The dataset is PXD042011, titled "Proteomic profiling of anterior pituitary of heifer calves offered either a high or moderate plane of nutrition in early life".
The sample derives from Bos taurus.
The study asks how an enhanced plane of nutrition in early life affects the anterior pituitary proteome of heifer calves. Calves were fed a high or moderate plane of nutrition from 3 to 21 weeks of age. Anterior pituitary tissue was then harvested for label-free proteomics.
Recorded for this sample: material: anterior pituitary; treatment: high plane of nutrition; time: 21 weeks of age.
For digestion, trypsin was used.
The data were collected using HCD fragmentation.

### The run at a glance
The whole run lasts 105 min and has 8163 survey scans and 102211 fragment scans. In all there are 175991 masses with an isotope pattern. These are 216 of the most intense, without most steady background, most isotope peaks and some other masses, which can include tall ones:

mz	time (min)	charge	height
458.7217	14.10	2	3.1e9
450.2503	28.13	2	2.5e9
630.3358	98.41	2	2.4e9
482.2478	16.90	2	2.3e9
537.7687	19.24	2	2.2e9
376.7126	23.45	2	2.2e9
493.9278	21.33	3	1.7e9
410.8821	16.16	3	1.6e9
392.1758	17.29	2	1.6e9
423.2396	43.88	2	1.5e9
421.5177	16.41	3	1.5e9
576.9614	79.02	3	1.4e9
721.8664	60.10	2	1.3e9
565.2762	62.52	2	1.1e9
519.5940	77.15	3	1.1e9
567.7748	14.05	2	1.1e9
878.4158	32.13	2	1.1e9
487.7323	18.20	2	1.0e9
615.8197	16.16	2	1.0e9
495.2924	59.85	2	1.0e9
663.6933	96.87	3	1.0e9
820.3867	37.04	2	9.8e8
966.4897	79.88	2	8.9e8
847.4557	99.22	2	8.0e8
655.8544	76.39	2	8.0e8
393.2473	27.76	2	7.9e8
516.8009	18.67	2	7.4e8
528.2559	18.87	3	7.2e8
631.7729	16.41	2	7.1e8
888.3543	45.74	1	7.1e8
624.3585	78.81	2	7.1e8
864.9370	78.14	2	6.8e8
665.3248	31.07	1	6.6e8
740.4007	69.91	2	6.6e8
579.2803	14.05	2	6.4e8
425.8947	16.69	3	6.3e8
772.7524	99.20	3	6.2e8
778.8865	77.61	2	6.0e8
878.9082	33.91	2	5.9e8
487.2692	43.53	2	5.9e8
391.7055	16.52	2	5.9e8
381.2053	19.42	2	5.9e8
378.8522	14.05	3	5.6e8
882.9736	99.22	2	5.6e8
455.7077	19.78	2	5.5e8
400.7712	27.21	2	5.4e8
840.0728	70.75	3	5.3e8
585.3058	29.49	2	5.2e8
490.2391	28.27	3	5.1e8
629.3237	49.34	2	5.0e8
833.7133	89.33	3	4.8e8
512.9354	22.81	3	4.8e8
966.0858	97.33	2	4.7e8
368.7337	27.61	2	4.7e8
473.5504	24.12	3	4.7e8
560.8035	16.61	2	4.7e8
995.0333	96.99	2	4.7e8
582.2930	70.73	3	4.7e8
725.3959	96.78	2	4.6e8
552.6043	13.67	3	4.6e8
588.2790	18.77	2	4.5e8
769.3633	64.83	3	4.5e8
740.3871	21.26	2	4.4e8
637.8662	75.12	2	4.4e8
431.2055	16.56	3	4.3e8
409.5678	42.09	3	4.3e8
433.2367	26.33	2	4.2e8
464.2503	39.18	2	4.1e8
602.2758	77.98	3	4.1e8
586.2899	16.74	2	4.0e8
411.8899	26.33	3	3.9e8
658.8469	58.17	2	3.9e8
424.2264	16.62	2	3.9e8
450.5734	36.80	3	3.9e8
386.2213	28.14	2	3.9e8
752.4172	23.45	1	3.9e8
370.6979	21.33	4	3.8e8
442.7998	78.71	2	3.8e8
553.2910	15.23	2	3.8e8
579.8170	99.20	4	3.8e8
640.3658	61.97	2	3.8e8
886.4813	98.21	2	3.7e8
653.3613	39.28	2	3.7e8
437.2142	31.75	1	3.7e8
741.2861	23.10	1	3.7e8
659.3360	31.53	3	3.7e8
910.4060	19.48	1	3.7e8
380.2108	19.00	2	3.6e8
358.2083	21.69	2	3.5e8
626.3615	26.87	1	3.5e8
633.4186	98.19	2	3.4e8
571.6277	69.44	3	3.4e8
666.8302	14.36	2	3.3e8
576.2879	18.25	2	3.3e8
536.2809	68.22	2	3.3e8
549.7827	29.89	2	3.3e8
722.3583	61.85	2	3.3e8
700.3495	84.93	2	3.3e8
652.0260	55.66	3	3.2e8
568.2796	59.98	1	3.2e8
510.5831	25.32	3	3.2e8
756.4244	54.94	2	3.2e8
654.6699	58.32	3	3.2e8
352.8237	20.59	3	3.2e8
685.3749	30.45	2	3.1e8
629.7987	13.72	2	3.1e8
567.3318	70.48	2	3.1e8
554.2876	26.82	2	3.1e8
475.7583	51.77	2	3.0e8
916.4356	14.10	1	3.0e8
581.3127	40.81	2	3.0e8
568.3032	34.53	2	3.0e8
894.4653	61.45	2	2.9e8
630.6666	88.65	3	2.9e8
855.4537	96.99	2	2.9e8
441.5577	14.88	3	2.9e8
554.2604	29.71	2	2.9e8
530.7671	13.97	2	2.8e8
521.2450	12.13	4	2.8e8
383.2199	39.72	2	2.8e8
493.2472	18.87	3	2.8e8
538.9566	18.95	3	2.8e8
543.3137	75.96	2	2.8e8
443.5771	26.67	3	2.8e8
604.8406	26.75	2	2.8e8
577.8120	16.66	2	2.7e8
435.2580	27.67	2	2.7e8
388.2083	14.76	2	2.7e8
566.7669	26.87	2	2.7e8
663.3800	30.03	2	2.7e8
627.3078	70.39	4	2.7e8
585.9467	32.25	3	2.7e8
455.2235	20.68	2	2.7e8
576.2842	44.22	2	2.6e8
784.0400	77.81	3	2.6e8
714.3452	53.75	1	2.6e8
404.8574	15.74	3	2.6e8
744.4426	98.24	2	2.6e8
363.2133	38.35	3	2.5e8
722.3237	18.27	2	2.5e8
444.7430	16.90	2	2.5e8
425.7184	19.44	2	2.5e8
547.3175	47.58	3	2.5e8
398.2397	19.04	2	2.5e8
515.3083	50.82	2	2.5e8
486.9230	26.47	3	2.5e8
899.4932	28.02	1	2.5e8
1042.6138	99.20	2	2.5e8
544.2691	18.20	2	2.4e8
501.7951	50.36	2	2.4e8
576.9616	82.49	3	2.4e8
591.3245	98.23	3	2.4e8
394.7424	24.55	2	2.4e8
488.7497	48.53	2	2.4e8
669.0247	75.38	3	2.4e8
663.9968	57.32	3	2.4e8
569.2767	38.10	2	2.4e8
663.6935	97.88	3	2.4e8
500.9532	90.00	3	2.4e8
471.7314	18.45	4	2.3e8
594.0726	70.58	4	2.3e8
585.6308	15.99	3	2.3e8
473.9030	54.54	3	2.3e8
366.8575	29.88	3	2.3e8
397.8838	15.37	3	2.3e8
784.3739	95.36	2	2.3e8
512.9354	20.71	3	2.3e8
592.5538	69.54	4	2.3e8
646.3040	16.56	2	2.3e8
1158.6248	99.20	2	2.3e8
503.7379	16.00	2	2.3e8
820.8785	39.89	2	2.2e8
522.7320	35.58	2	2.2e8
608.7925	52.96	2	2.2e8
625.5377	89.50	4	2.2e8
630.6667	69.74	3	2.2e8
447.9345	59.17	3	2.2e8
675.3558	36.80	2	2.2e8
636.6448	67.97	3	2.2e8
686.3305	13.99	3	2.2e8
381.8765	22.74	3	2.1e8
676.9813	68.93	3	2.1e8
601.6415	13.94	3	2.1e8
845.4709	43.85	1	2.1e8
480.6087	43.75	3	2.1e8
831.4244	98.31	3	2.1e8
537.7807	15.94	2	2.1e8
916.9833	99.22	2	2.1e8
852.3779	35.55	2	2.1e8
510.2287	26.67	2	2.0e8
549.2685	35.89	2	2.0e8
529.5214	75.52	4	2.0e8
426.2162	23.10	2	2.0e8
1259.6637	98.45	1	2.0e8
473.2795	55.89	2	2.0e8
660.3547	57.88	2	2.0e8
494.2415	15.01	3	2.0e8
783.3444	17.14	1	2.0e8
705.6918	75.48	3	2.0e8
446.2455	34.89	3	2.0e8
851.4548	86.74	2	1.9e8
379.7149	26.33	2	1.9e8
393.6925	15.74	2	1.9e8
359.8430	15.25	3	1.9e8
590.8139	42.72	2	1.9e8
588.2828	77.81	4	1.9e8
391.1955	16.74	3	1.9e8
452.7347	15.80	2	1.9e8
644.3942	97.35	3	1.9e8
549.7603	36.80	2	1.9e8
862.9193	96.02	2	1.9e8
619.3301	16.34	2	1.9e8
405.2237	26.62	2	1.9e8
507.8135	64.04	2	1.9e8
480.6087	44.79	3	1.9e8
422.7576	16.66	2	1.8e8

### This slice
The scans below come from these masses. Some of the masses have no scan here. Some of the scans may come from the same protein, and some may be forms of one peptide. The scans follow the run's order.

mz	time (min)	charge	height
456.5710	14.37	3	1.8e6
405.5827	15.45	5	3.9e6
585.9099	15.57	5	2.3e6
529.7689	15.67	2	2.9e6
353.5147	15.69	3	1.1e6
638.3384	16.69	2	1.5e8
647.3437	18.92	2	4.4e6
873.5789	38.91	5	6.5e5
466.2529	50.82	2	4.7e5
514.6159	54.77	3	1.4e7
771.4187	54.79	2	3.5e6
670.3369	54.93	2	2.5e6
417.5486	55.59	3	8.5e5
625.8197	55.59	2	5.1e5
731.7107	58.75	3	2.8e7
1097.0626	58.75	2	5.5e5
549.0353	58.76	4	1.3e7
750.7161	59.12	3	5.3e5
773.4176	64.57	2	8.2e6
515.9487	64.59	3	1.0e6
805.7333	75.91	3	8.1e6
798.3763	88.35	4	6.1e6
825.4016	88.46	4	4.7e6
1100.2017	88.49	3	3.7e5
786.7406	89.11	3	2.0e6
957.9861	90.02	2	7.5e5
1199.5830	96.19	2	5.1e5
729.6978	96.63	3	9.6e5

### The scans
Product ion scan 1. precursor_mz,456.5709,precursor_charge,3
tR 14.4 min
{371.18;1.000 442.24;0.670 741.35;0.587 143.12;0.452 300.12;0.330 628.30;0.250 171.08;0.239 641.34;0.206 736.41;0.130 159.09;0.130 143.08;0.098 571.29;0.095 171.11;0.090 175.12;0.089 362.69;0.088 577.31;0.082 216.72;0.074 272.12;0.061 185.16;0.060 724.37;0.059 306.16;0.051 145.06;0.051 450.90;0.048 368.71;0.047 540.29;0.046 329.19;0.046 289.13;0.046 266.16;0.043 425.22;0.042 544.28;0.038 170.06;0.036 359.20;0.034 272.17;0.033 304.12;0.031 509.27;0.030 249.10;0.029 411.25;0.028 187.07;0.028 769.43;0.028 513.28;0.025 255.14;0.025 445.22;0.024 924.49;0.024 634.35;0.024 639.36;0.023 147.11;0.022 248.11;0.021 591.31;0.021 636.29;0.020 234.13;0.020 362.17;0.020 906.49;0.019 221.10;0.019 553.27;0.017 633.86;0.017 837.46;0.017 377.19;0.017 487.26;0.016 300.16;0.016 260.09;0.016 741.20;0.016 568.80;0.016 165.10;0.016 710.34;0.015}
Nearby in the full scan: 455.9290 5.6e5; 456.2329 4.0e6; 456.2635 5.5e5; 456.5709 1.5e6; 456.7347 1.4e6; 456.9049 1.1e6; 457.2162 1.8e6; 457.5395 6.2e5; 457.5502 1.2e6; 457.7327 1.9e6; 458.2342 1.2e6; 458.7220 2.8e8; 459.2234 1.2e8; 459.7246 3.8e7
Best candidate: WFQHKPGQSPR (fairly high, 90%)
From: IGK protein (IGK, Q05B55)
Peak assignments: 175.12 -> y1 | 272.17 -> y2 | 359.20 -> y3 | 487.26 -> y4 | 544.28 -> y5 | 641.34 -> y6 | 769.43 -> y7 | 906.49 -> y8 | 591.31 -> y10++ | 255.14 -> y2-NH3 | 509.27 -> y9-NH3++ | 710.34 -> b5-NH3 | 306.16 -> a2 | 450.90 -> precursor-NH3+++ | 159.09 -> imm. W

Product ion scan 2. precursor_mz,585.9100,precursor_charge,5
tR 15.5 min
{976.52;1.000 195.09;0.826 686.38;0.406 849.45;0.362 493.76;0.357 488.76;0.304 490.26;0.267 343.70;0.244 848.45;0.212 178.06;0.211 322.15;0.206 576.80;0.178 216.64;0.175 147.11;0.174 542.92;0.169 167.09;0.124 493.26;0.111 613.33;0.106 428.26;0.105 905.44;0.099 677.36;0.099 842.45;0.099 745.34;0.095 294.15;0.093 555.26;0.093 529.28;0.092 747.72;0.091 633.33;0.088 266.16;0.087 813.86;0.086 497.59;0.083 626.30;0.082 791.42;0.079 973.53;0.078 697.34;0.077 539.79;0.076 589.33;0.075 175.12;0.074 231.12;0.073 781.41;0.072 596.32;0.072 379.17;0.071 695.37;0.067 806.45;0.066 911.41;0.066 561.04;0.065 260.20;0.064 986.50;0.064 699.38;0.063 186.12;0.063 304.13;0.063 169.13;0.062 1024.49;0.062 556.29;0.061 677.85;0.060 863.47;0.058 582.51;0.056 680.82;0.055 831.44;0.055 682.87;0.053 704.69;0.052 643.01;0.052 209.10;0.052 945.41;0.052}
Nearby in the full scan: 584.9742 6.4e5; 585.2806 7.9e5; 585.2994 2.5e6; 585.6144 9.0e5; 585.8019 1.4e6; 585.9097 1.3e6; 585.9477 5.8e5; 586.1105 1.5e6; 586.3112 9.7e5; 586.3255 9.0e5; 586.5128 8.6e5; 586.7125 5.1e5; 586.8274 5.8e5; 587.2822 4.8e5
Best candidate: RATVQGTQHVFQHAVHQEGKPVTNQK (high, 99%)
From: Bleomycin hydrolase (BLMH, A0AAA9S1Z8)
Peak assignments: 147.11 -> y1 | 490.26 -> y4 | 589.33 -> y5 | 686.38 -> y6 | 343.70 -> y6++ | 633.33 -> y11++ | 682.87 -> y12++ | 695.37 -> y18+++ | 428.26 -> b4 | 613.33 -> b6 | 842.45 -> b8 | 539.79 -> b10++ | 677.36 -> b12++ | 497.59 -> b13+++ | 781.41 -> b14++ | 704.69 -> b19+++ | 556.29 -> y10-NH3++ | 596.32 -> b6-NH3 | 582.51 -> precursor-NH3^5

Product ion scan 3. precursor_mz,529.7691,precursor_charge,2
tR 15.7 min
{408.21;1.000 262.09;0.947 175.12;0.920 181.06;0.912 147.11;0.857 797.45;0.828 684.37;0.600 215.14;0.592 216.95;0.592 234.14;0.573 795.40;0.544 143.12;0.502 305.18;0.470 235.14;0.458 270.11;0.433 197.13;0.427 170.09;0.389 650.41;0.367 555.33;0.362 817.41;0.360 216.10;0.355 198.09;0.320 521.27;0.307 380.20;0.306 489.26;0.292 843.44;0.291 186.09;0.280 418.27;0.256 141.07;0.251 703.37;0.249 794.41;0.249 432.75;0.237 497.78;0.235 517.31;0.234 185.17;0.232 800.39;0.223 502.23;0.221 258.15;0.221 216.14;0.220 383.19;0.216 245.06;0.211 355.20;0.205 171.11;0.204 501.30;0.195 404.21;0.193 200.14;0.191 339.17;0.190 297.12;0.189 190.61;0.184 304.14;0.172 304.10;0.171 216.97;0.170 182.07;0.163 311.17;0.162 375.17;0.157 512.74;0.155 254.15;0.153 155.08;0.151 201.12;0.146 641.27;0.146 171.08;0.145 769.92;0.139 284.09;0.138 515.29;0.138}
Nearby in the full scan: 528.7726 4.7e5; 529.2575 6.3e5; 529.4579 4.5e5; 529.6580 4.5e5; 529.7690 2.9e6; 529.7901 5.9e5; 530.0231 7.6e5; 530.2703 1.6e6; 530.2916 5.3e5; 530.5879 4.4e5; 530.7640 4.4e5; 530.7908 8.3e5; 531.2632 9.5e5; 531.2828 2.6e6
Best candidate: NM(ox)LEHLASK (high, 99%)
From: Neutral alpha-glucosidase AB (GANAB, F1N6Y1)
Peak assignments: 147.11 -> y1 | 234.14 -> y2 | 305.18 -> y3 | 418.27 -> y4 | 555.33 -> y5 | 684.37 -> y6 | 797.45 -> y7 | 262.09 -> b2 | 375.17 -> b3 | 641.27 -> b5 | 216.14 -> y2-H2O | 201.12 -> y4-NH3++ | 198.09 -> b2-CH4SO | 245.06 -> b2-NH3 | 311.17 -> b3-CH4SO

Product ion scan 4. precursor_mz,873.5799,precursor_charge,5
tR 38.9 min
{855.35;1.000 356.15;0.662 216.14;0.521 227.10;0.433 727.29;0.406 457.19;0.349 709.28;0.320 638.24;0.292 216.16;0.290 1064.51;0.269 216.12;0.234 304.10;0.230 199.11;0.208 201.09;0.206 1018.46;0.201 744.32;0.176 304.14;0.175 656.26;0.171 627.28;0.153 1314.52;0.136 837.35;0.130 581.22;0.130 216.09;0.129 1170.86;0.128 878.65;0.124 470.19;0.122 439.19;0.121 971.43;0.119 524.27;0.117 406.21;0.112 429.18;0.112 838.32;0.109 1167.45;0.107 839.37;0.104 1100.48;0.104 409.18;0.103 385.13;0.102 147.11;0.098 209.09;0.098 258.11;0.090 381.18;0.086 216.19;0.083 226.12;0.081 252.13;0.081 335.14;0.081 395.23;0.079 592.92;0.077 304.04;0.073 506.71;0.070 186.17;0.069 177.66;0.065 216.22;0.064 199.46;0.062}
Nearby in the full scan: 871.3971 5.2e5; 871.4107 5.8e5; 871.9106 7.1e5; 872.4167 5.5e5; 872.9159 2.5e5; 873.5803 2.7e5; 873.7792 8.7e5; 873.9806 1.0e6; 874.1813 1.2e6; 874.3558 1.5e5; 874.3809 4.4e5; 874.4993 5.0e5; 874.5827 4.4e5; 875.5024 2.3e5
Best candidate: EPAEGDGAQPEETPGDDNKPDETQGKPEHDEPGAWEETFK (low, 60%)
From: Neutral alpha-glucosidase AB (GANAB, F1N6Y1), if the peptide is right
Peak assignments: 147.11 -> y1 | 395.23 -> y3 | 524.27 -> y4 | 1064.51 -> y9 | 1018.46 -> y27+++ | 227.10 -> b2 | 656.26 -> b7 | 727.29 -> b8 | 855.35 -> b9 | 209.09 -> b2-H2O | 409.18 -> b4-H2O | 581.22 -> b6-H2O | 638.24 -> b7-H2O | 709.28 -> b8-H2O | 837.35 -> b9-H2O | 838.32 -> b9-NH3 | 199.11 -> a2 | 201.09 -> internal AE | 226.12 -> internal QP | 258.11 -> internal AEG | 356.15 -> internal PEE | 385.13 -> internal PGDD | 457.19 -> internal PEET | 627.28 -> internal PGDDNK

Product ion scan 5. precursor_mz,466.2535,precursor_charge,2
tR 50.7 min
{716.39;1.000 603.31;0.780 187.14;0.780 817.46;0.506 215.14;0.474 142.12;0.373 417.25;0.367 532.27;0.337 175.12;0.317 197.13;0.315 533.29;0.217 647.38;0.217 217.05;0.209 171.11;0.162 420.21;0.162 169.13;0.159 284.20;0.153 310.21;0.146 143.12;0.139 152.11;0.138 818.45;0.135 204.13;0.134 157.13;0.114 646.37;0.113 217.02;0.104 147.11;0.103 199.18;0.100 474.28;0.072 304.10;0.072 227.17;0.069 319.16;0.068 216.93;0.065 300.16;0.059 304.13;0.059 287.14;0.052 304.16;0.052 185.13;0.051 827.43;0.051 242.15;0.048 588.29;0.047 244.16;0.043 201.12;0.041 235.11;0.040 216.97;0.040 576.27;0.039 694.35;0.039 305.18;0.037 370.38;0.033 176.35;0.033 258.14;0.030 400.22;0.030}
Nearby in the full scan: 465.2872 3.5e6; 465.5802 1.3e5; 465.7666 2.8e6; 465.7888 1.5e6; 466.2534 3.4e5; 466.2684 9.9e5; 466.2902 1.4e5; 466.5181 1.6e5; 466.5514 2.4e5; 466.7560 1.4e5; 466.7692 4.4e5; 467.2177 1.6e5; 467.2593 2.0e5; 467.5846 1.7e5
Best candidate: no reliable match

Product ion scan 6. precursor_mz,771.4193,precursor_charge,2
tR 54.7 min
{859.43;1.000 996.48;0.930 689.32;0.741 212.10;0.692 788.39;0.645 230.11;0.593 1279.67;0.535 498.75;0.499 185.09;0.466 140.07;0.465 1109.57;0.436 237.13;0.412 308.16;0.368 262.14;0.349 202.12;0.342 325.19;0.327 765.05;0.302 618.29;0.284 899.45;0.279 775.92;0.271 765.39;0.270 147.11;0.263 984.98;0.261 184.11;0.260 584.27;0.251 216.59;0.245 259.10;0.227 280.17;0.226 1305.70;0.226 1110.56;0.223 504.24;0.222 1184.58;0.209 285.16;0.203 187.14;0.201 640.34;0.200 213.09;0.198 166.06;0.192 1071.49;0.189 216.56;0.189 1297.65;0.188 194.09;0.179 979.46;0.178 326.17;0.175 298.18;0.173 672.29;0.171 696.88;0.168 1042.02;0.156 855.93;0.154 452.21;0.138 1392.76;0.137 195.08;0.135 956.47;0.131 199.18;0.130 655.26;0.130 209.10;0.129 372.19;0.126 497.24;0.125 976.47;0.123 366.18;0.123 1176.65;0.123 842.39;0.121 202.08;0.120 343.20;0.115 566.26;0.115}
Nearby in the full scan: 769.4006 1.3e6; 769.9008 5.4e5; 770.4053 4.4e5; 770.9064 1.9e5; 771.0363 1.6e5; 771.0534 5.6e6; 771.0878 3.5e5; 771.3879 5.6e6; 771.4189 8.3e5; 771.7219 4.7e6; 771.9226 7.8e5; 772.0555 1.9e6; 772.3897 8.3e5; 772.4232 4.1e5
Best candidate: VHEELQNLGLYVK (fairly high, 90%)
From: Neutral alpha-glucosidase AB (GANAB, F1N6Y1)
Peak assignments: 147.11 -> y1 | 1176.65 -> y10 | 1305.70 -> y11 | 237.13 -> b2 | 366.18 -> b3
Probably co-isolated: QTIGNSC(cam)GTIGLIHAVANNQDK/3 at m/z 771.05, with 230.11 -> b2 | 262.14 -> y2 | 343.20 -> b3 | 504.24 -> y4 | 618.29 -> y5 | 689.32 -> y6 | 788.39 -> y7 | 859.43 -> y8 | 996.48 -> y9 | 1109.57 -> y10 | 1279.67 -> y12 | 1392.76 -> y13

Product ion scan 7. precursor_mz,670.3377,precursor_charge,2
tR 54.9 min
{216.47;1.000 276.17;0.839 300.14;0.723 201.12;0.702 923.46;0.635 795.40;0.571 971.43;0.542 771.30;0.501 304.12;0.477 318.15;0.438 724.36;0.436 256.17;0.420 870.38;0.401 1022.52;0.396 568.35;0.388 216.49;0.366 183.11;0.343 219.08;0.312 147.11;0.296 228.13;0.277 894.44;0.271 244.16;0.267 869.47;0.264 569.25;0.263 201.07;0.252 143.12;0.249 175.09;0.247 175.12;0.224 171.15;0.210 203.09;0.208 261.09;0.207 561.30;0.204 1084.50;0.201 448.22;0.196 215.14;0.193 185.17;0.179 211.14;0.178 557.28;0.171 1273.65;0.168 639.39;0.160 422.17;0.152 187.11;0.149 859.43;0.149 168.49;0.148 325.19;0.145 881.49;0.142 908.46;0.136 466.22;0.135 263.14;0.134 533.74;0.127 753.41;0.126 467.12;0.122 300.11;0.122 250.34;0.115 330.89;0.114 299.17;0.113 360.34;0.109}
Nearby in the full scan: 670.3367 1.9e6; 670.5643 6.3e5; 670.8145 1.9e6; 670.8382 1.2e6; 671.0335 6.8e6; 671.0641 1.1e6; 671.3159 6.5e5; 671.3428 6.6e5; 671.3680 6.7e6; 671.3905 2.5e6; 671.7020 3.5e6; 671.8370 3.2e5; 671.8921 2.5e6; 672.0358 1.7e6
Best candidate: MSVVQAYIGDTR (high, 99%)
From: Plasma membrane calcium-transporting ATPase 4 (ATP2B4, D3K0R6)
Peak assignments: 175.12 -> y1 | 276.17 -> y2 | 448.22 -> y4 | 561.30 -> y5 | 724.36 -> y6 | 795.40 -> y7 | 923.46 -> y8 | 1022.52 -> y9 | 219.08 -> b2 | 318.15 -> b3 | 201.07 -> b2-H2O | 300.14 -> b3-H2O | 299.17 -> internal VQA

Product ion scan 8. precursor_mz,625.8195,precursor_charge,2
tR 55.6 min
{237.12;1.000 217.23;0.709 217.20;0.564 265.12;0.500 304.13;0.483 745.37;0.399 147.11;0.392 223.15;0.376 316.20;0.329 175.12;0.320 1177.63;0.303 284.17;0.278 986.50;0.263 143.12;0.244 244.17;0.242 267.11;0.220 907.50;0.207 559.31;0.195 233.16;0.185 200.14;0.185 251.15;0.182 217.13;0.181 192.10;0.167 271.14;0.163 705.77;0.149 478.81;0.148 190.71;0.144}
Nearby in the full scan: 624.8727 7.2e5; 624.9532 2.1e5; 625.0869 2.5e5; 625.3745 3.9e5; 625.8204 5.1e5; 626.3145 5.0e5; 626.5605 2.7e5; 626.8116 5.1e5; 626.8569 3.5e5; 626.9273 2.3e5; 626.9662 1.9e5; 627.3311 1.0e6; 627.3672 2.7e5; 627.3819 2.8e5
Best candidate: TYLQWFQHK (high, 98%)
From: IGK protein (IGK, Q05B55)
Peak assignments: 147.11 -> y1 | 284.17 -> y2 | 559.31 -> y4 | 745.37 -> y5 | 986.50 -> y7 | 265.12 -> b2 | 237.12 -> a2

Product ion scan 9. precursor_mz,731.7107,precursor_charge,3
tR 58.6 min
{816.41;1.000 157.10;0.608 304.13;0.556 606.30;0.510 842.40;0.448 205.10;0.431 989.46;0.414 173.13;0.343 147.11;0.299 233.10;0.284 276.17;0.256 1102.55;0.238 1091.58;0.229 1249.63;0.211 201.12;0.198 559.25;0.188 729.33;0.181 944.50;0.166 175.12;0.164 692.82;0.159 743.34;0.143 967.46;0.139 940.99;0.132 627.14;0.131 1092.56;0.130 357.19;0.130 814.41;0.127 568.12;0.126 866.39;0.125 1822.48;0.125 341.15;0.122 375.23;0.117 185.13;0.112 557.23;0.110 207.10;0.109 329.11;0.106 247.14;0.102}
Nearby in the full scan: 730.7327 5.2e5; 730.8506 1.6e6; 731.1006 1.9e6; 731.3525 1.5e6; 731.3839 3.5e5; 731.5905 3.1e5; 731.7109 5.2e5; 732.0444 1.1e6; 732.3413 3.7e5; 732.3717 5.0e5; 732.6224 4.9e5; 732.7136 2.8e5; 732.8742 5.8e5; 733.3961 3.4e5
Best candidate: RSDAEPSVFLFKPSDEQLK (high, 99%)
From: IGK protein (IGK, Q05B55)
Peak assignments: 147.11 -> y1 | 816.41 -> y7 | 944.50 -> y8 | 1091.58 -> y9 | 559.25 -> b5 | 743.34 -> b7 | 842.40 -> b8 | 989.46 -> b9 | 1102.55 -> b10 | 1249.63 -> b11 | 967.46 -> b17++

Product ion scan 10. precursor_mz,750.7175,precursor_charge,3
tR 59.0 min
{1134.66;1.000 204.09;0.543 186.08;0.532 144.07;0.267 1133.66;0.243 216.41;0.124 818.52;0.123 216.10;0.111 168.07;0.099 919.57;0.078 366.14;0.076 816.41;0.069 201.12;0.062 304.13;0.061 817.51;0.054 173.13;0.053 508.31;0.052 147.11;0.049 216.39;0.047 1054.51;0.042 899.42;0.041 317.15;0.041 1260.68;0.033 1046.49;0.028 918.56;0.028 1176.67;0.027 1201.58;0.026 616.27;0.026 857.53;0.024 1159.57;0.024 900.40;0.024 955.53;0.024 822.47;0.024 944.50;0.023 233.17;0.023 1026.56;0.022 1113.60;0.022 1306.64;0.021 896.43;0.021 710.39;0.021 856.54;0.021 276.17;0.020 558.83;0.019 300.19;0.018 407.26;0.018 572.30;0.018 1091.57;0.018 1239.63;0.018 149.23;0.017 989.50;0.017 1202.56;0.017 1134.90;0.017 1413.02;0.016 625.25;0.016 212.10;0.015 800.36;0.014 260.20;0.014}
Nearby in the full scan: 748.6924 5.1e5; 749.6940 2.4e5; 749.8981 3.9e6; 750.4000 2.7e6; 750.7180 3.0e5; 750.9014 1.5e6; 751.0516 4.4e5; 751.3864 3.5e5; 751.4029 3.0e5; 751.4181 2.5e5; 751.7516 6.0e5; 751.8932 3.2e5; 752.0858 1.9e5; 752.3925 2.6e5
Best candidate: (cam)-RSDAEPSVFLFKPSDEQLK (very low, 25%); else RSDAE(cam)PSVFLFKPSDEQLK (very low, 5%)
Too few site-determining ions to place the modification firmly.
From: IGK protein (IGK, Q05B55), if the peptide is right
Peak assignments for the leading candidate: 147.11 -> y1 | 260.20 -> y2 | 816.41 -> y7 | 944.50 -> y8 | 1091.57 -> y9 | 616.27 -> b5 | 800.36 -> b7 | 899.42 -> b8 | 1046.49 -> b9 | 1159.57 -> b10 | 1306.64 -> b11

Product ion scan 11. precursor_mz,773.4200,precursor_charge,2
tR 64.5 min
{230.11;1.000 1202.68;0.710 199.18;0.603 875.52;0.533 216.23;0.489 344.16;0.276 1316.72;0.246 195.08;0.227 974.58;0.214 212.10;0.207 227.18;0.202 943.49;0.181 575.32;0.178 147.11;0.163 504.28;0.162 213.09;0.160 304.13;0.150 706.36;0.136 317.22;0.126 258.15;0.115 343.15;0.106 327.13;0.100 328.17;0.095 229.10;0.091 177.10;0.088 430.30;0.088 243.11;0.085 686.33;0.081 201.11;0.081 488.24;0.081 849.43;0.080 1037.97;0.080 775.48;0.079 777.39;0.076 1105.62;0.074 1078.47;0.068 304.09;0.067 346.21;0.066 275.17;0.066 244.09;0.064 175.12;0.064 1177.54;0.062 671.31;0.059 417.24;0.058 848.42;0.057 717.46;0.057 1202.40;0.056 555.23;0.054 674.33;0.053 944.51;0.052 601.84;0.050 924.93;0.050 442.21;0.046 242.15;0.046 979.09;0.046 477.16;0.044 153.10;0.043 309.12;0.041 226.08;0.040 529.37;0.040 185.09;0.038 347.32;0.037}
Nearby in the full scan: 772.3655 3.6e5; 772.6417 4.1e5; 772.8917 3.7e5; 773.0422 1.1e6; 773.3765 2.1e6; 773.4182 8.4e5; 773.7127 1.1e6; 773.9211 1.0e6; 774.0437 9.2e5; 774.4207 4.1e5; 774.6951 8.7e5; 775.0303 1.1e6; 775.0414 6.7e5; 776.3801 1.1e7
Best candidate: TQNPMVTGTSVLGLK (high, 99%)
From: Proteasome subunit beta type-4 (PSMB4, Q3T108)
Peak assignments: 147.11 -> y1 | 317.22 -> y3 | 430.30 -> y4 | 529.37 -> y5 | 875.52 -> y9 | 974.58 -> y10 | 1105.62 -> y11 | 1202.68 -> y12 | 601.84 -> y12++ | 1316.72 -> y13 | 230.11 -> b2 | 344.16 -> b3 | 671.31 -> b6 | 212.10 -> b2-H2O | 213.09 -> b2-NH3 | 327.13 -> b3-NH3 | 201.11 -> internal PM-CO | 229.10 -> internal PM | 243.11 -> internal QN | 258.15 -> internal VTG | 328.17 -> internal PMV | 343.15 -> internal NPM | 442.21 -> internal NPMV
Probably co-isolated: ILQDYIEHQVDDAAMASAAQK/3 at m/z 773.04, with 227.18 -> b2 | 275.17 -> y2 | 346.21 -> y3 | 504.28 -> y5 | 706.36 -> y7 | 777.39 -> y8

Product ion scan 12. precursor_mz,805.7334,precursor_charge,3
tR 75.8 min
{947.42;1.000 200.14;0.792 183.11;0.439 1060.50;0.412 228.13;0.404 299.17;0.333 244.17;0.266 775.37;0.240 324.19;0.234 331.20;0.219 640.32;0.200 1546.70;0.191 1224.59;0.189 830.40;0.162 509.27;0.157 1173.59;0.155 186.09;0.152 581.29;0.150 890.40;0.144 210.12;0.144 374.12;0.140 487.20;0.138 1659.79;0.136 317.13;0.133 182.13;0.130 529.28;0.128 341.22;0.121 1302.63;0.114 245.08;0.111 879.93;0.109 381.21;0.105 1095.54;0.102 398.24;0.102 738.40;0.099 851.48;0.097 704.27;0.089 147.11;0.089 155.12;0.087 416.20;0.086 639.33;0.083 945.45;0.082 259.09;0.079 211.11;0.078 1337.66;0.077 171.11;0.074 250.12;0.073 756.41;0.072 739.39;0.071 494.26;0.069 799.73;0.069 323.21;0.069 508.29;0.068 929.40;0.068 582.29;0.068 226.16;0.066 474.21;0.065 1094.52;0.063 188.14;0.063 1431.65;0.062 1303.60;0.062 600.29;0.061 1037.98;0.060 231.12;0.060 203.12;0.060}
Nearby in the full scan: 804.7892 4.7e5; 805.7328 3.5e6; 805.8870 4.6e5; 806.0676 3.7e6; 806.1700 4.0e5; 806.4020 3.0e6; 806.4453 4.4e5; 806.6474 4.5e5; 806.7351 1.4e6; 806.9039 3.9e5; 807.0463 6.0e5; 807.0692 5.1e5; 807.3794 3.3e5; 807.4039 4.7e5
Best candidate: QVLGQMVIDEELLGDGHSYSPK (high, 99%)
From: Proteasome subunit beta type-4 (PSMB4, Q3T108)
Peak assignments: 147.11 -> y1 | 244.17 -> y2 | 331.20 -> y3 | 494.26 -> y4 | 581.29 -> y5 | 775.37 -> y7 | 890.40 -> y8 | 947.42 -> y9 | 474.21 -> y9++ | 1060.50 -> y10 | 1173.59 -> y11 | 1302.63 -> y12 | 1546.70 -> y14 | 1659.79 -> y15 | 830.40 -> y15++ | 879.93 -> y16++ | 945.45 -> y17++ | 228.13 -> b2 | 341.22 -> b3 | 398.24 -> b4 | 756.41 -> b7 | 226.16 -> y2-H2O | 929.40 -> y9-H2O | 210.12 -> b2-H2O | 211.11 -> b2-NH3 | 323.21 -> b3-H2O | 324.19 -> b3-NH3 | 381.21 -> b4-NH3 | 508.29 -> b5-H2O | 509.27 -> b5-NH3 | 639.33 -> b6-H2O | 640.32 -> b6-NH3 | 738.40 -> b7-H2O | 739.39 -> b7-NH3 | 851.48 -> b8-H2O | 1095.54 -> b10-H2O | 1224.59 -> b11-H2O | 200.14 -> a2 | 799.73 -> precursor-H2O+++ | 171.11 -> internal LG | 186.09 -> internal GQ | 203.12 -> internal MV-CO | 231.12 -> internal MV | 245.08 -> internal DE | 259.09 -> internal EE | 299.17 -> internal LGQ | 317.13 -> internal GQM | 374.12 -> internal DEE | 416.20 -> internal GQMV | 487.20 -> internal IDEE

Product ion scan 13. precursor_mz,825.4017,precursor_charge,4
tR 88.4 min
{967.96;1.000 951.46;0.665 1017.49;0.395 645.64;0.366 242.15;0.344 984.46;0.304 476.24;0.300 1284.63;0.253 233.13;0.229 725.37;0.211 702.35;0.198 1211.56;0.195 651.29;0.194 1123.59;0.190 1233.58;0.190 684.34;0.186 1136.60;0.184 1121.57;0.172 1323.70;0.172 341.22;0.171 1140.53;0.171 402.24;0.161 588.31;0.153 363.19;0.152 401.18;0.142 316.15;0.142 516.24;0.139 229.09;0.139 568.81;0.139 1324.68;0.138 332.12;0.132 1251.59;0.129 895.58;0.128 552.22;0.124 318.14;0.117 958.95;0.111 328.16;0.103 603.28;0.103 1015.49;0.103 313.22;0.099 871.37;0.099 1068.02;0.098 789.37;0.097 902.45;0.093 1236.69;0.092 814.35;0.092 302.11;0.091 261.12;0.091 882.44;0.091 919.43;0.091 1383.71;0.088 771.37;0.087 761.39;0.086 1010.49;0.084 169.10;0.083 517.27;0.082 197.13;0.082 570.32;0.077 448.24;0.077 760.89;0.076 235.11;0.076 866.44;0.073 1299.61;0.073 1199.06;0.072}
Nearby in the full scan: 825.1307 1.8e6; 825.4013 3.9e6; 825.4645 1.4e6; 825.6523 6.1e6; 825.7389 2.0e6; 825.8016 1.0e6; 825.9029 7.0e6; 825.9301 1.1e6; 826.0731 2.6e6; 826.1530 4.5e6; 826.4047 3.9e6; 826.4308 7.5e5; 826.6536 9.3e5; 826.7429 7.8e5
Best candidate: PYGPTSVSLDFSLPGMEHVYGIPEHADNLR (high, 99%)
From: Neutral alpha-glucosidase AB (GANAB, F1N6Y1)
Peak assignments: 402.24 -> y3 | 517.27 -> y4 | 588.31 -> y5 | 725.37 -> y6 | 363.19 -> y6++ | 951.46 -> y8 | 476.24 -> y8++ | 1121.57 -> y10 | 1284.63 -> y11 | 1383.71 -> y12 | 760.89 -> y13++ | 919.43 -> y16++ | 967.96 -> y17++ | 645.64 -> y17+++ | 1068.02 -> y19++ | 1199.06 -> y21++ | 261.12 -> b2 | 318.14 -> b3 | 516.24 -> b5 | 603.28 -> b6 | 702.35 -> b7 | 789.37 -> b8 | 902.45 -> b9 | 1017.49 -> b10 | 1251.59 -> b12 | 958.95 -> y17-H2O++ | 1015.49 -> y18-H2O++ | 684.34 -> b7-H2O | 771.37 -> b8-H2O | 1233.58 -> b12-H2O | 233.13 -> a2 | 761.39 -> a8 | 235.11 -> internal FS | 316.15 -> internal SLD | 552.22 -> internal PGMEH | 651.29 -> internal PGMEHV

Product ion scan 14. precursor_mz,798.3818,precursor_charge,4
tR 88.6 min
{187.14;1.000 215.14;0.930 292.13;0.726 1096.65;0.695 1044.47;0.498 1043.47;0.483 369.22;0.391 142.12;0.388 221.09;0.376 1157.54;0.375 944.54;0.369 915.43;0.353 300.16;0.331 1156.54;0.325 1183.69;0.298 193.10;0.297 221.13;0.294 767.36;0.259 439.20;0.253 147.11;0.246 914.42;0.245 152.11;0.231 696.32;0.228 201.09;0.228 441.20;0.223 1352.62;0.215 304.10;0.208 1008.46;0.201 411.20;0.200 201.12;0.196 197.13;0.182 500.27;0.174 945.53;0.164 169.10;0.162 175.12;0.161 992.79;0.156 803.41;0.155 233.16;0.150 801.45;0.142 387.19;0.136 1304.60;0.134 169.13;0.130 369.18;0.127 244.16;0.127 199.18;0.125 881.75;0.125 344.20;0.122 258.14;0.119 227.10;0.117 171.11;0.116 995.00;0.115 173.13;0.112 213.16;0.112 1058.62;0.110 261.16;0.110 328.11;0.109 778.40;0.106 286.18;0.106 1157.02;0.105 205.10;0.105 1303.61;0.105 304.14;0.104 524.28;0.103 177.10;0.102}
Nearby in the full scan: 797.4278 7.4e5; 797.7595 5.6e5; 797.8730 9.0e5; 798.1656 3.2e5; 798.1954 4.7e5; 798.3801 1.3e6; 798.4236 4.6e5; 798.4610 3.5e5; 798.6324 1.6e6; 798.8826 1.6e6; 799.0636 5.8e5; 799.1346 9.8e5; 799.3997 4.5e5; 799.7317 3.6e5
Best candidate: LTFGESLMTHAMTFTAVSEKDDQEGGFIK (fairly high, 90%)
From: Bleomycin hydrolase (BLMH, A0AAA9S1Z8)
Peak assignments: 147.11 -> y1 | 261.16 -> y5++ | 778.40 -> y7 | 1008.46 -> y9 | 1352.62 -> y12 | 1156.54 -> y21++ | 881.75 -> y24+++ | 992.79 -> y27+++ | 215.14 -> b2 | 197.13 -> b2-H2O | 344.20 -> b3-H2O | 187.14 -> a2 | 258.14 -> internal AVS
Probably co-isolated: GYAFIEFASFEDAK/2 at m/z 797.87, with 221.09 -> b2 | 292.13 -> b3 | 439.20 -> b4 | 696.32 -> y6 | 767.36 -> y7 | 914.42 -> y8 | 1043.47 -> y9 | 1303.61 -> y11

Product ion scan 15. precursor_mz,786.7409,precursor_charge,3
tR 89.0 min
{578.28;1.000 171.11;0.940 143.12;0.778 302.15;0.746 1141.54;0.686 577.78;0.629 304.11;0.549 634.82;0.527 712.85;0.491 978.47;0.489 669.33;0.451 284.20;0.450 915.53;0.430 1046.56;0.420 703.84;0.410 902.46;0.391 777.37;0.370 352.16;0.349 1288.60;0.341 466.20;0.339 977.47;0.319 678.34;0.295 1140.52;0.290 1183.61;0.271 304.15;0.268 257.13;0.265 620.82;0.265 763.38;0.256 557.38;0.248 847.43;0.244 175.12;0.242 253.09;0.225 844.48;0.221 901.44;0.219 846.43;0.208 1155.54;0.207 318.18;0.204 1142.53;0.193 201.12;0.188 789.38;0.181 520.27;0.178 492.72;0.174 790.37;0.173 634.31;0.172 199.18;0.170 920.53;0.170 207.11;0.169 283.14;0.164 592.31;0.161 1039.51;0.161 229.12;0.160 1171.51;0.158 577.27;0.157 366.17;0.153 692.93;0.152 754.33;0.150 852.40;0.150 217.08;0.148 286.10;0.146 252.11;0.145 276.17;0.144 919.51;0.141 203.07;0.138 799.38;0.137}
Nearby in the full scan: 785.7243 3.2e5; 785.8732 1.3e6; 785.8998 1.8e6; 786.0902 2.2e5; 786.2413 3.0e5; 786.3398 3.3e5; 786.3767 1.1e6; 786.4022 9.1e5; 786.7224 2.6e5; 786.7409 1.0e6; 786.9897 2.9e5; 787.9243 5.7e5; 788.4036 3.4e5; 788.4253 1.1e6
Best candidate: DVHNIYGLYVHMATADGLVLR isolated at M+1 (fairly high, 90%)
From: Neutral alpha-glucosidase AB (GANAB, F1N6Y1)
Peak assignments: 175.12 -> y1 | 557.38 -> y5 | 844.48 -> y8 | 915.53 -> y9 | 1046.56 -> y10 | 1183.61 -> y11 | 592.31 -> y11++ | 352.16 -> b3 | 466.20 -> b4 | 799.38 -> b7 | 712.85 -> b12-H2O++ | 977.47 -> b18-NH3++

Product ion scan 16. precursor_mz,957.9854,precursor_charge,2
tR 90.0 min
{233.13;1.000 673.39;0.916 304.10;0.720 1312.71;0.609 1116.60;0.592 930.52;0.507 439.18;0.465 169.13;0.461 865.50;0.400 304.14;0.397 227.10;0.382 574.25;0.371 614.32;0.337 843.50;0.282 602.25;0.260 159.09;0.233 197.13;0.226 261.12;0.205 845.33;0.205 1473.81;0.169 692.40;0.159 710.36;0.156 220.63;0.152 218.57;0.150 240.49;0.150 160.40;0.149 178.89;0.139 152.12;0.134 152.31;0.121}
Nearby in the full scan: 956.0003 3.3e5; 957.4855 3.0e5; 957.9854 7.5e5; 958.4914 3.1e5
Best candidate: no confident match

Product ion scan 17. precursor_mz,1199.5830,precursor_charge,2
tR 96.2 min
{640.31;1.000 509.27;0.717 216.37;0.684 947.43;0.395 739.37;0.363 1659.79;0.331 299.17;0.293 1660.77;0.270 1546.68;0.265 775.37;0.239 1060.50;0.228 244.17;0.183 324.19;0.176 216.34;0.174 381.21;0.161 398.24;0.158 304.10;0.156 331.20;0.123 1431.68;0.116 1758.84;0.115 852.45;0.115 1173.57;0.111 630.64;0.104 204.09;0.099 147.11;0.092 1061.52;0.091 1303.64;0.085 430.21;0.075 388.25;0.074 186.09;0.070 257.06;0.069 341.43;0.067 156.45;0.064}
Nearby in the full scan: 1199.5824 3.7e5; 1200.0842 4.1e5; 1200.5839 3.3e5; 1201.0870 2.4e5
Compared with scan 12, this peptide measures about 17.03 Da lighter. Recurring here: scan 12's y2, y3, y7, y9, y10, y11, y14 and y15. Moved by the same mass: that scan's b3 to 324.19, b4 to 381.21, b7 to 739.37.
Best candidate: (pyro)-QVLGQMVIDEELLGDGHSYSPK (high, 99%)
From: Proteasome subunit beta type-4 (PSMB4, Q3T108)
Peak assignments: 147.11 -> y1 | 244.17 -> y2 | 331.20 -> y3 | 775.37 -> y7 | 947.43 -> y9 | 1060.50 -> y10 | 1173.57 -> y11 | 1431.68 -> y13 | 1546.68 -> y14 | 1659.79 -> y15 | 1758.84 -> y16 | 324.19 -> b3 | 381.21 -> b4 | 509.27 -> b5 | 640.31 -> b6 | 739.37 -> b7 | 852.45 -> b8 | 186.09 -> internal GQ | 299.17 -> internal LGQ | 398.24 -> internal VLGQ | 430.21 -> internal LGQM

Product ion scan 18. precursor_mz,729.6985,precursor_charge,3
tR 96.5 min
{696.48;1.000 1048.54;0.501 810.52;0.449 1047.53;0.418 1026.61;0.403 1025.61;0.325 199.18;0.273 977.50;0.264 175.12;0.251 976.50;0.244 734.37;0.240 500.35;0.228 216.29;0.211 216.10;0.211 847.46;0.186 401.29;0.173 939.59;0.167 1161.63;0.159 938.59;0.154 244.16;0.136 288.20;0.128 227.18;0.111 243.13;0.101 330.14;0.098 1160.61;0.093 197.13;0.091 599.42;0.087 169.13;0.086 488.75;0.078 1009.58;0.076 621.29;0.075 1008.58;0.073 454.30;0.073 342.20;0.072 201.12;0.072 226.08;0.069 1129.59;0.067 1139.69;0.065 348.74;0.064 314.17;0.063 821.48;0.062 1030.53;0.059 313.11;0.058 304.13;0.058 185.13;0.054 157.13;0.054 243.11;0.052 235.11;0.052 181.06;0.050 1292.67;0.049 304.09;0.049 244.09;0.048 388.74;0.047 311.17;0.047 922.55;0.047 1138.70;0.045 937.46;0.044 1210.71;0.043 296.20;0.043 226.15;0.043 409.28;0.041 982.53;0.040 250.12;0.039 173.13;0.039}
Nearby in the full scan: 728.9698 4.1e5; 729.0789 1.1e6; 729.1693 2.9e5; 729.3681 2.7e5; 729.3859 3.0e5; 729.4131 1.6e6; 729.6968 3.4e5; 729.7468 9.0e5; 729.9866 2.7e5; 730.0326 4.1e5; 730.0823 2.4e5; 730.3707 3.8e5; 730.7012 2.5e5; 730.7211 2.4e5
Best candidate: LLDFYENYFDIHYPLPK (fairly high, 90%)
From: Endoplasmic reticulum aminopeptidase 2 (ERAP2, A6QPT7)
Peak assignments: 244.16 -> y2 | 454.30 -> y4 | 982.53 -> y8 | 1129.59 -> y9 | 1292.67 -> y10 | 227.18 -> b2 | 342.20 -> b3 | 226.15 -> y2-H2O | 199.18 -> a2
Probably co-isolated: KFESEILEAISQNPVVIIR/3 at m/z 729.08, with 175.12 -> y1 | 288.20 -> y2 | 401.29 -> y3 | 500.35 -> y4 | 599.42 -> y5 | 621.29 -> b5 | 696.48 -> y6 | 734.37 -> b6 | 810.52 -> y7 | 847.46 -> b7 | 976.50 -> b8 | 1025.61 -> y9 | 1047.53 -> b9 | 1138.70 -> y10 | 1160.61 -> b10

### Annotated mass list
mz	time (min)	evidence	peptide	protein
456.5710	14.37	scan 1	WFQHKPGQSPR	IGK
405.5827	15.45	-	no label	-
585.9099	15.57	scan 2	RATVQGTQHVFQHAVHQEGKPVTNQK	BLMH
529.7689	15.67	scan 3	NM(ox)LEHLASK	GANAB
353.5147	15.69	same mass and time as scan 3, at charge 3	NM(ox)LEHLASK	GANAB
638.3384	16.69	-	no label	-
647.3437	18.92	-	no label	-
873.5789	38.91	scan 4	EPAEGDGAQPEETPGDDNKPDETQGKPEHDEPGAWEETFK (uncertain)	GANAB, if the peptide is right
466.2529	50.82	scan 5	no label	-
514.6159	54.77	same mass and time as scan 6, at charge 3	VHEELQNLGLYVK	GANAB
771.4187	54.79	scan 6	VHEELQNLGLYVK	GANAB
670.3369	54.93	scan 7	MSVVQAYIGDTR	ATP2B4
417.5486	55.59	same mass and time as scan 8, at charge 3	TYLQWFQHK	IGK
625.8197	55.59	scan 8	TYLQWFQHK	IGK
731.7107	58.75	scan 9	RSDAEPSVFLFKPSDEQLK	IGK
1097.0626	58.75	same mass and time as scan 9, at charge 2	RSDAEPSVFLFKPSDEQLK	IGK
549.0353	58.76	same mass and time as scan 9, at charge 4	RSDAEPSVFLFKPSDEQLK	IGK
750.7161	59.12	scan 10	(cam)-RSDAEPSVFLFKPSDEQLK (only a guess)	IGK, if the peptide is right
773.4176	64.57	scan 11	TQNPMVTGTSVLGLK	PSMB4
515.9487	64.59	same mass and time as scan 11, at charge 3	TQNPMVTGTSVLGLK	PSMB4
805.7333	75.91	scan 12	QVLGQMVIDEELLGDGHSYSPK	PSMB4
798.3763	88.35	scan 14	LTFGESLMTHAMTFTAVSEKDDQEGGFIK	BLMH
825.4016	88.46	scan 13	PYGPTSVSLDFSLPGMEHVYGIPEHADNLR	GANAB
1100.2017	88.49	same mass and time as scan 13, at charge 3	PYGPTSVSLDFSLPGMEHVYGIPEHADNLR	GANAB
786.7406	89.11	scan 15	DVHNIYGLYVHMATADGLVLR isolated at M+1	GANAB
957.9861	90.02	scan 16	no label	-
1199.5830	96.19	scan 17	(pyro)-QVLGQMVIDEELLGDGHSYSPK	PSMB4
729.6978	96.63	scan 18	LLDFYENYFDIHYPLPK	ERAP2

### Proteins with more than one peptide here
- Scans 1, 8 and 9: 3 peptides of IGK protein (IGK, Q05B55). These scans cover residues 56-70 and 133-151 of its 240 residues. Scan 10 may belong here too.
- Scans 2 and 14: 2 peptides of Bleomycin hydrolase (BLMH, A0AAA9S1Z8). These scans cover residues 56-81 and 376-404 of its 468 residues.
- Scans 3, 6, 13 and 15: 4 peptides of Neutral alpha-glucosidase AB (GANAB, F1N6Y1). These scans cover residues 260-289, 473-481, 501-513 and 592-612 of its 966 residues. Scan 4 may belong here too.
- Scans 11, 12 and 17: 2 peptides of Proteasome subunit beta type-4 (PSMB4, Q3T108). These scans cover residues 46-60 and 110-131 of its 264 residues.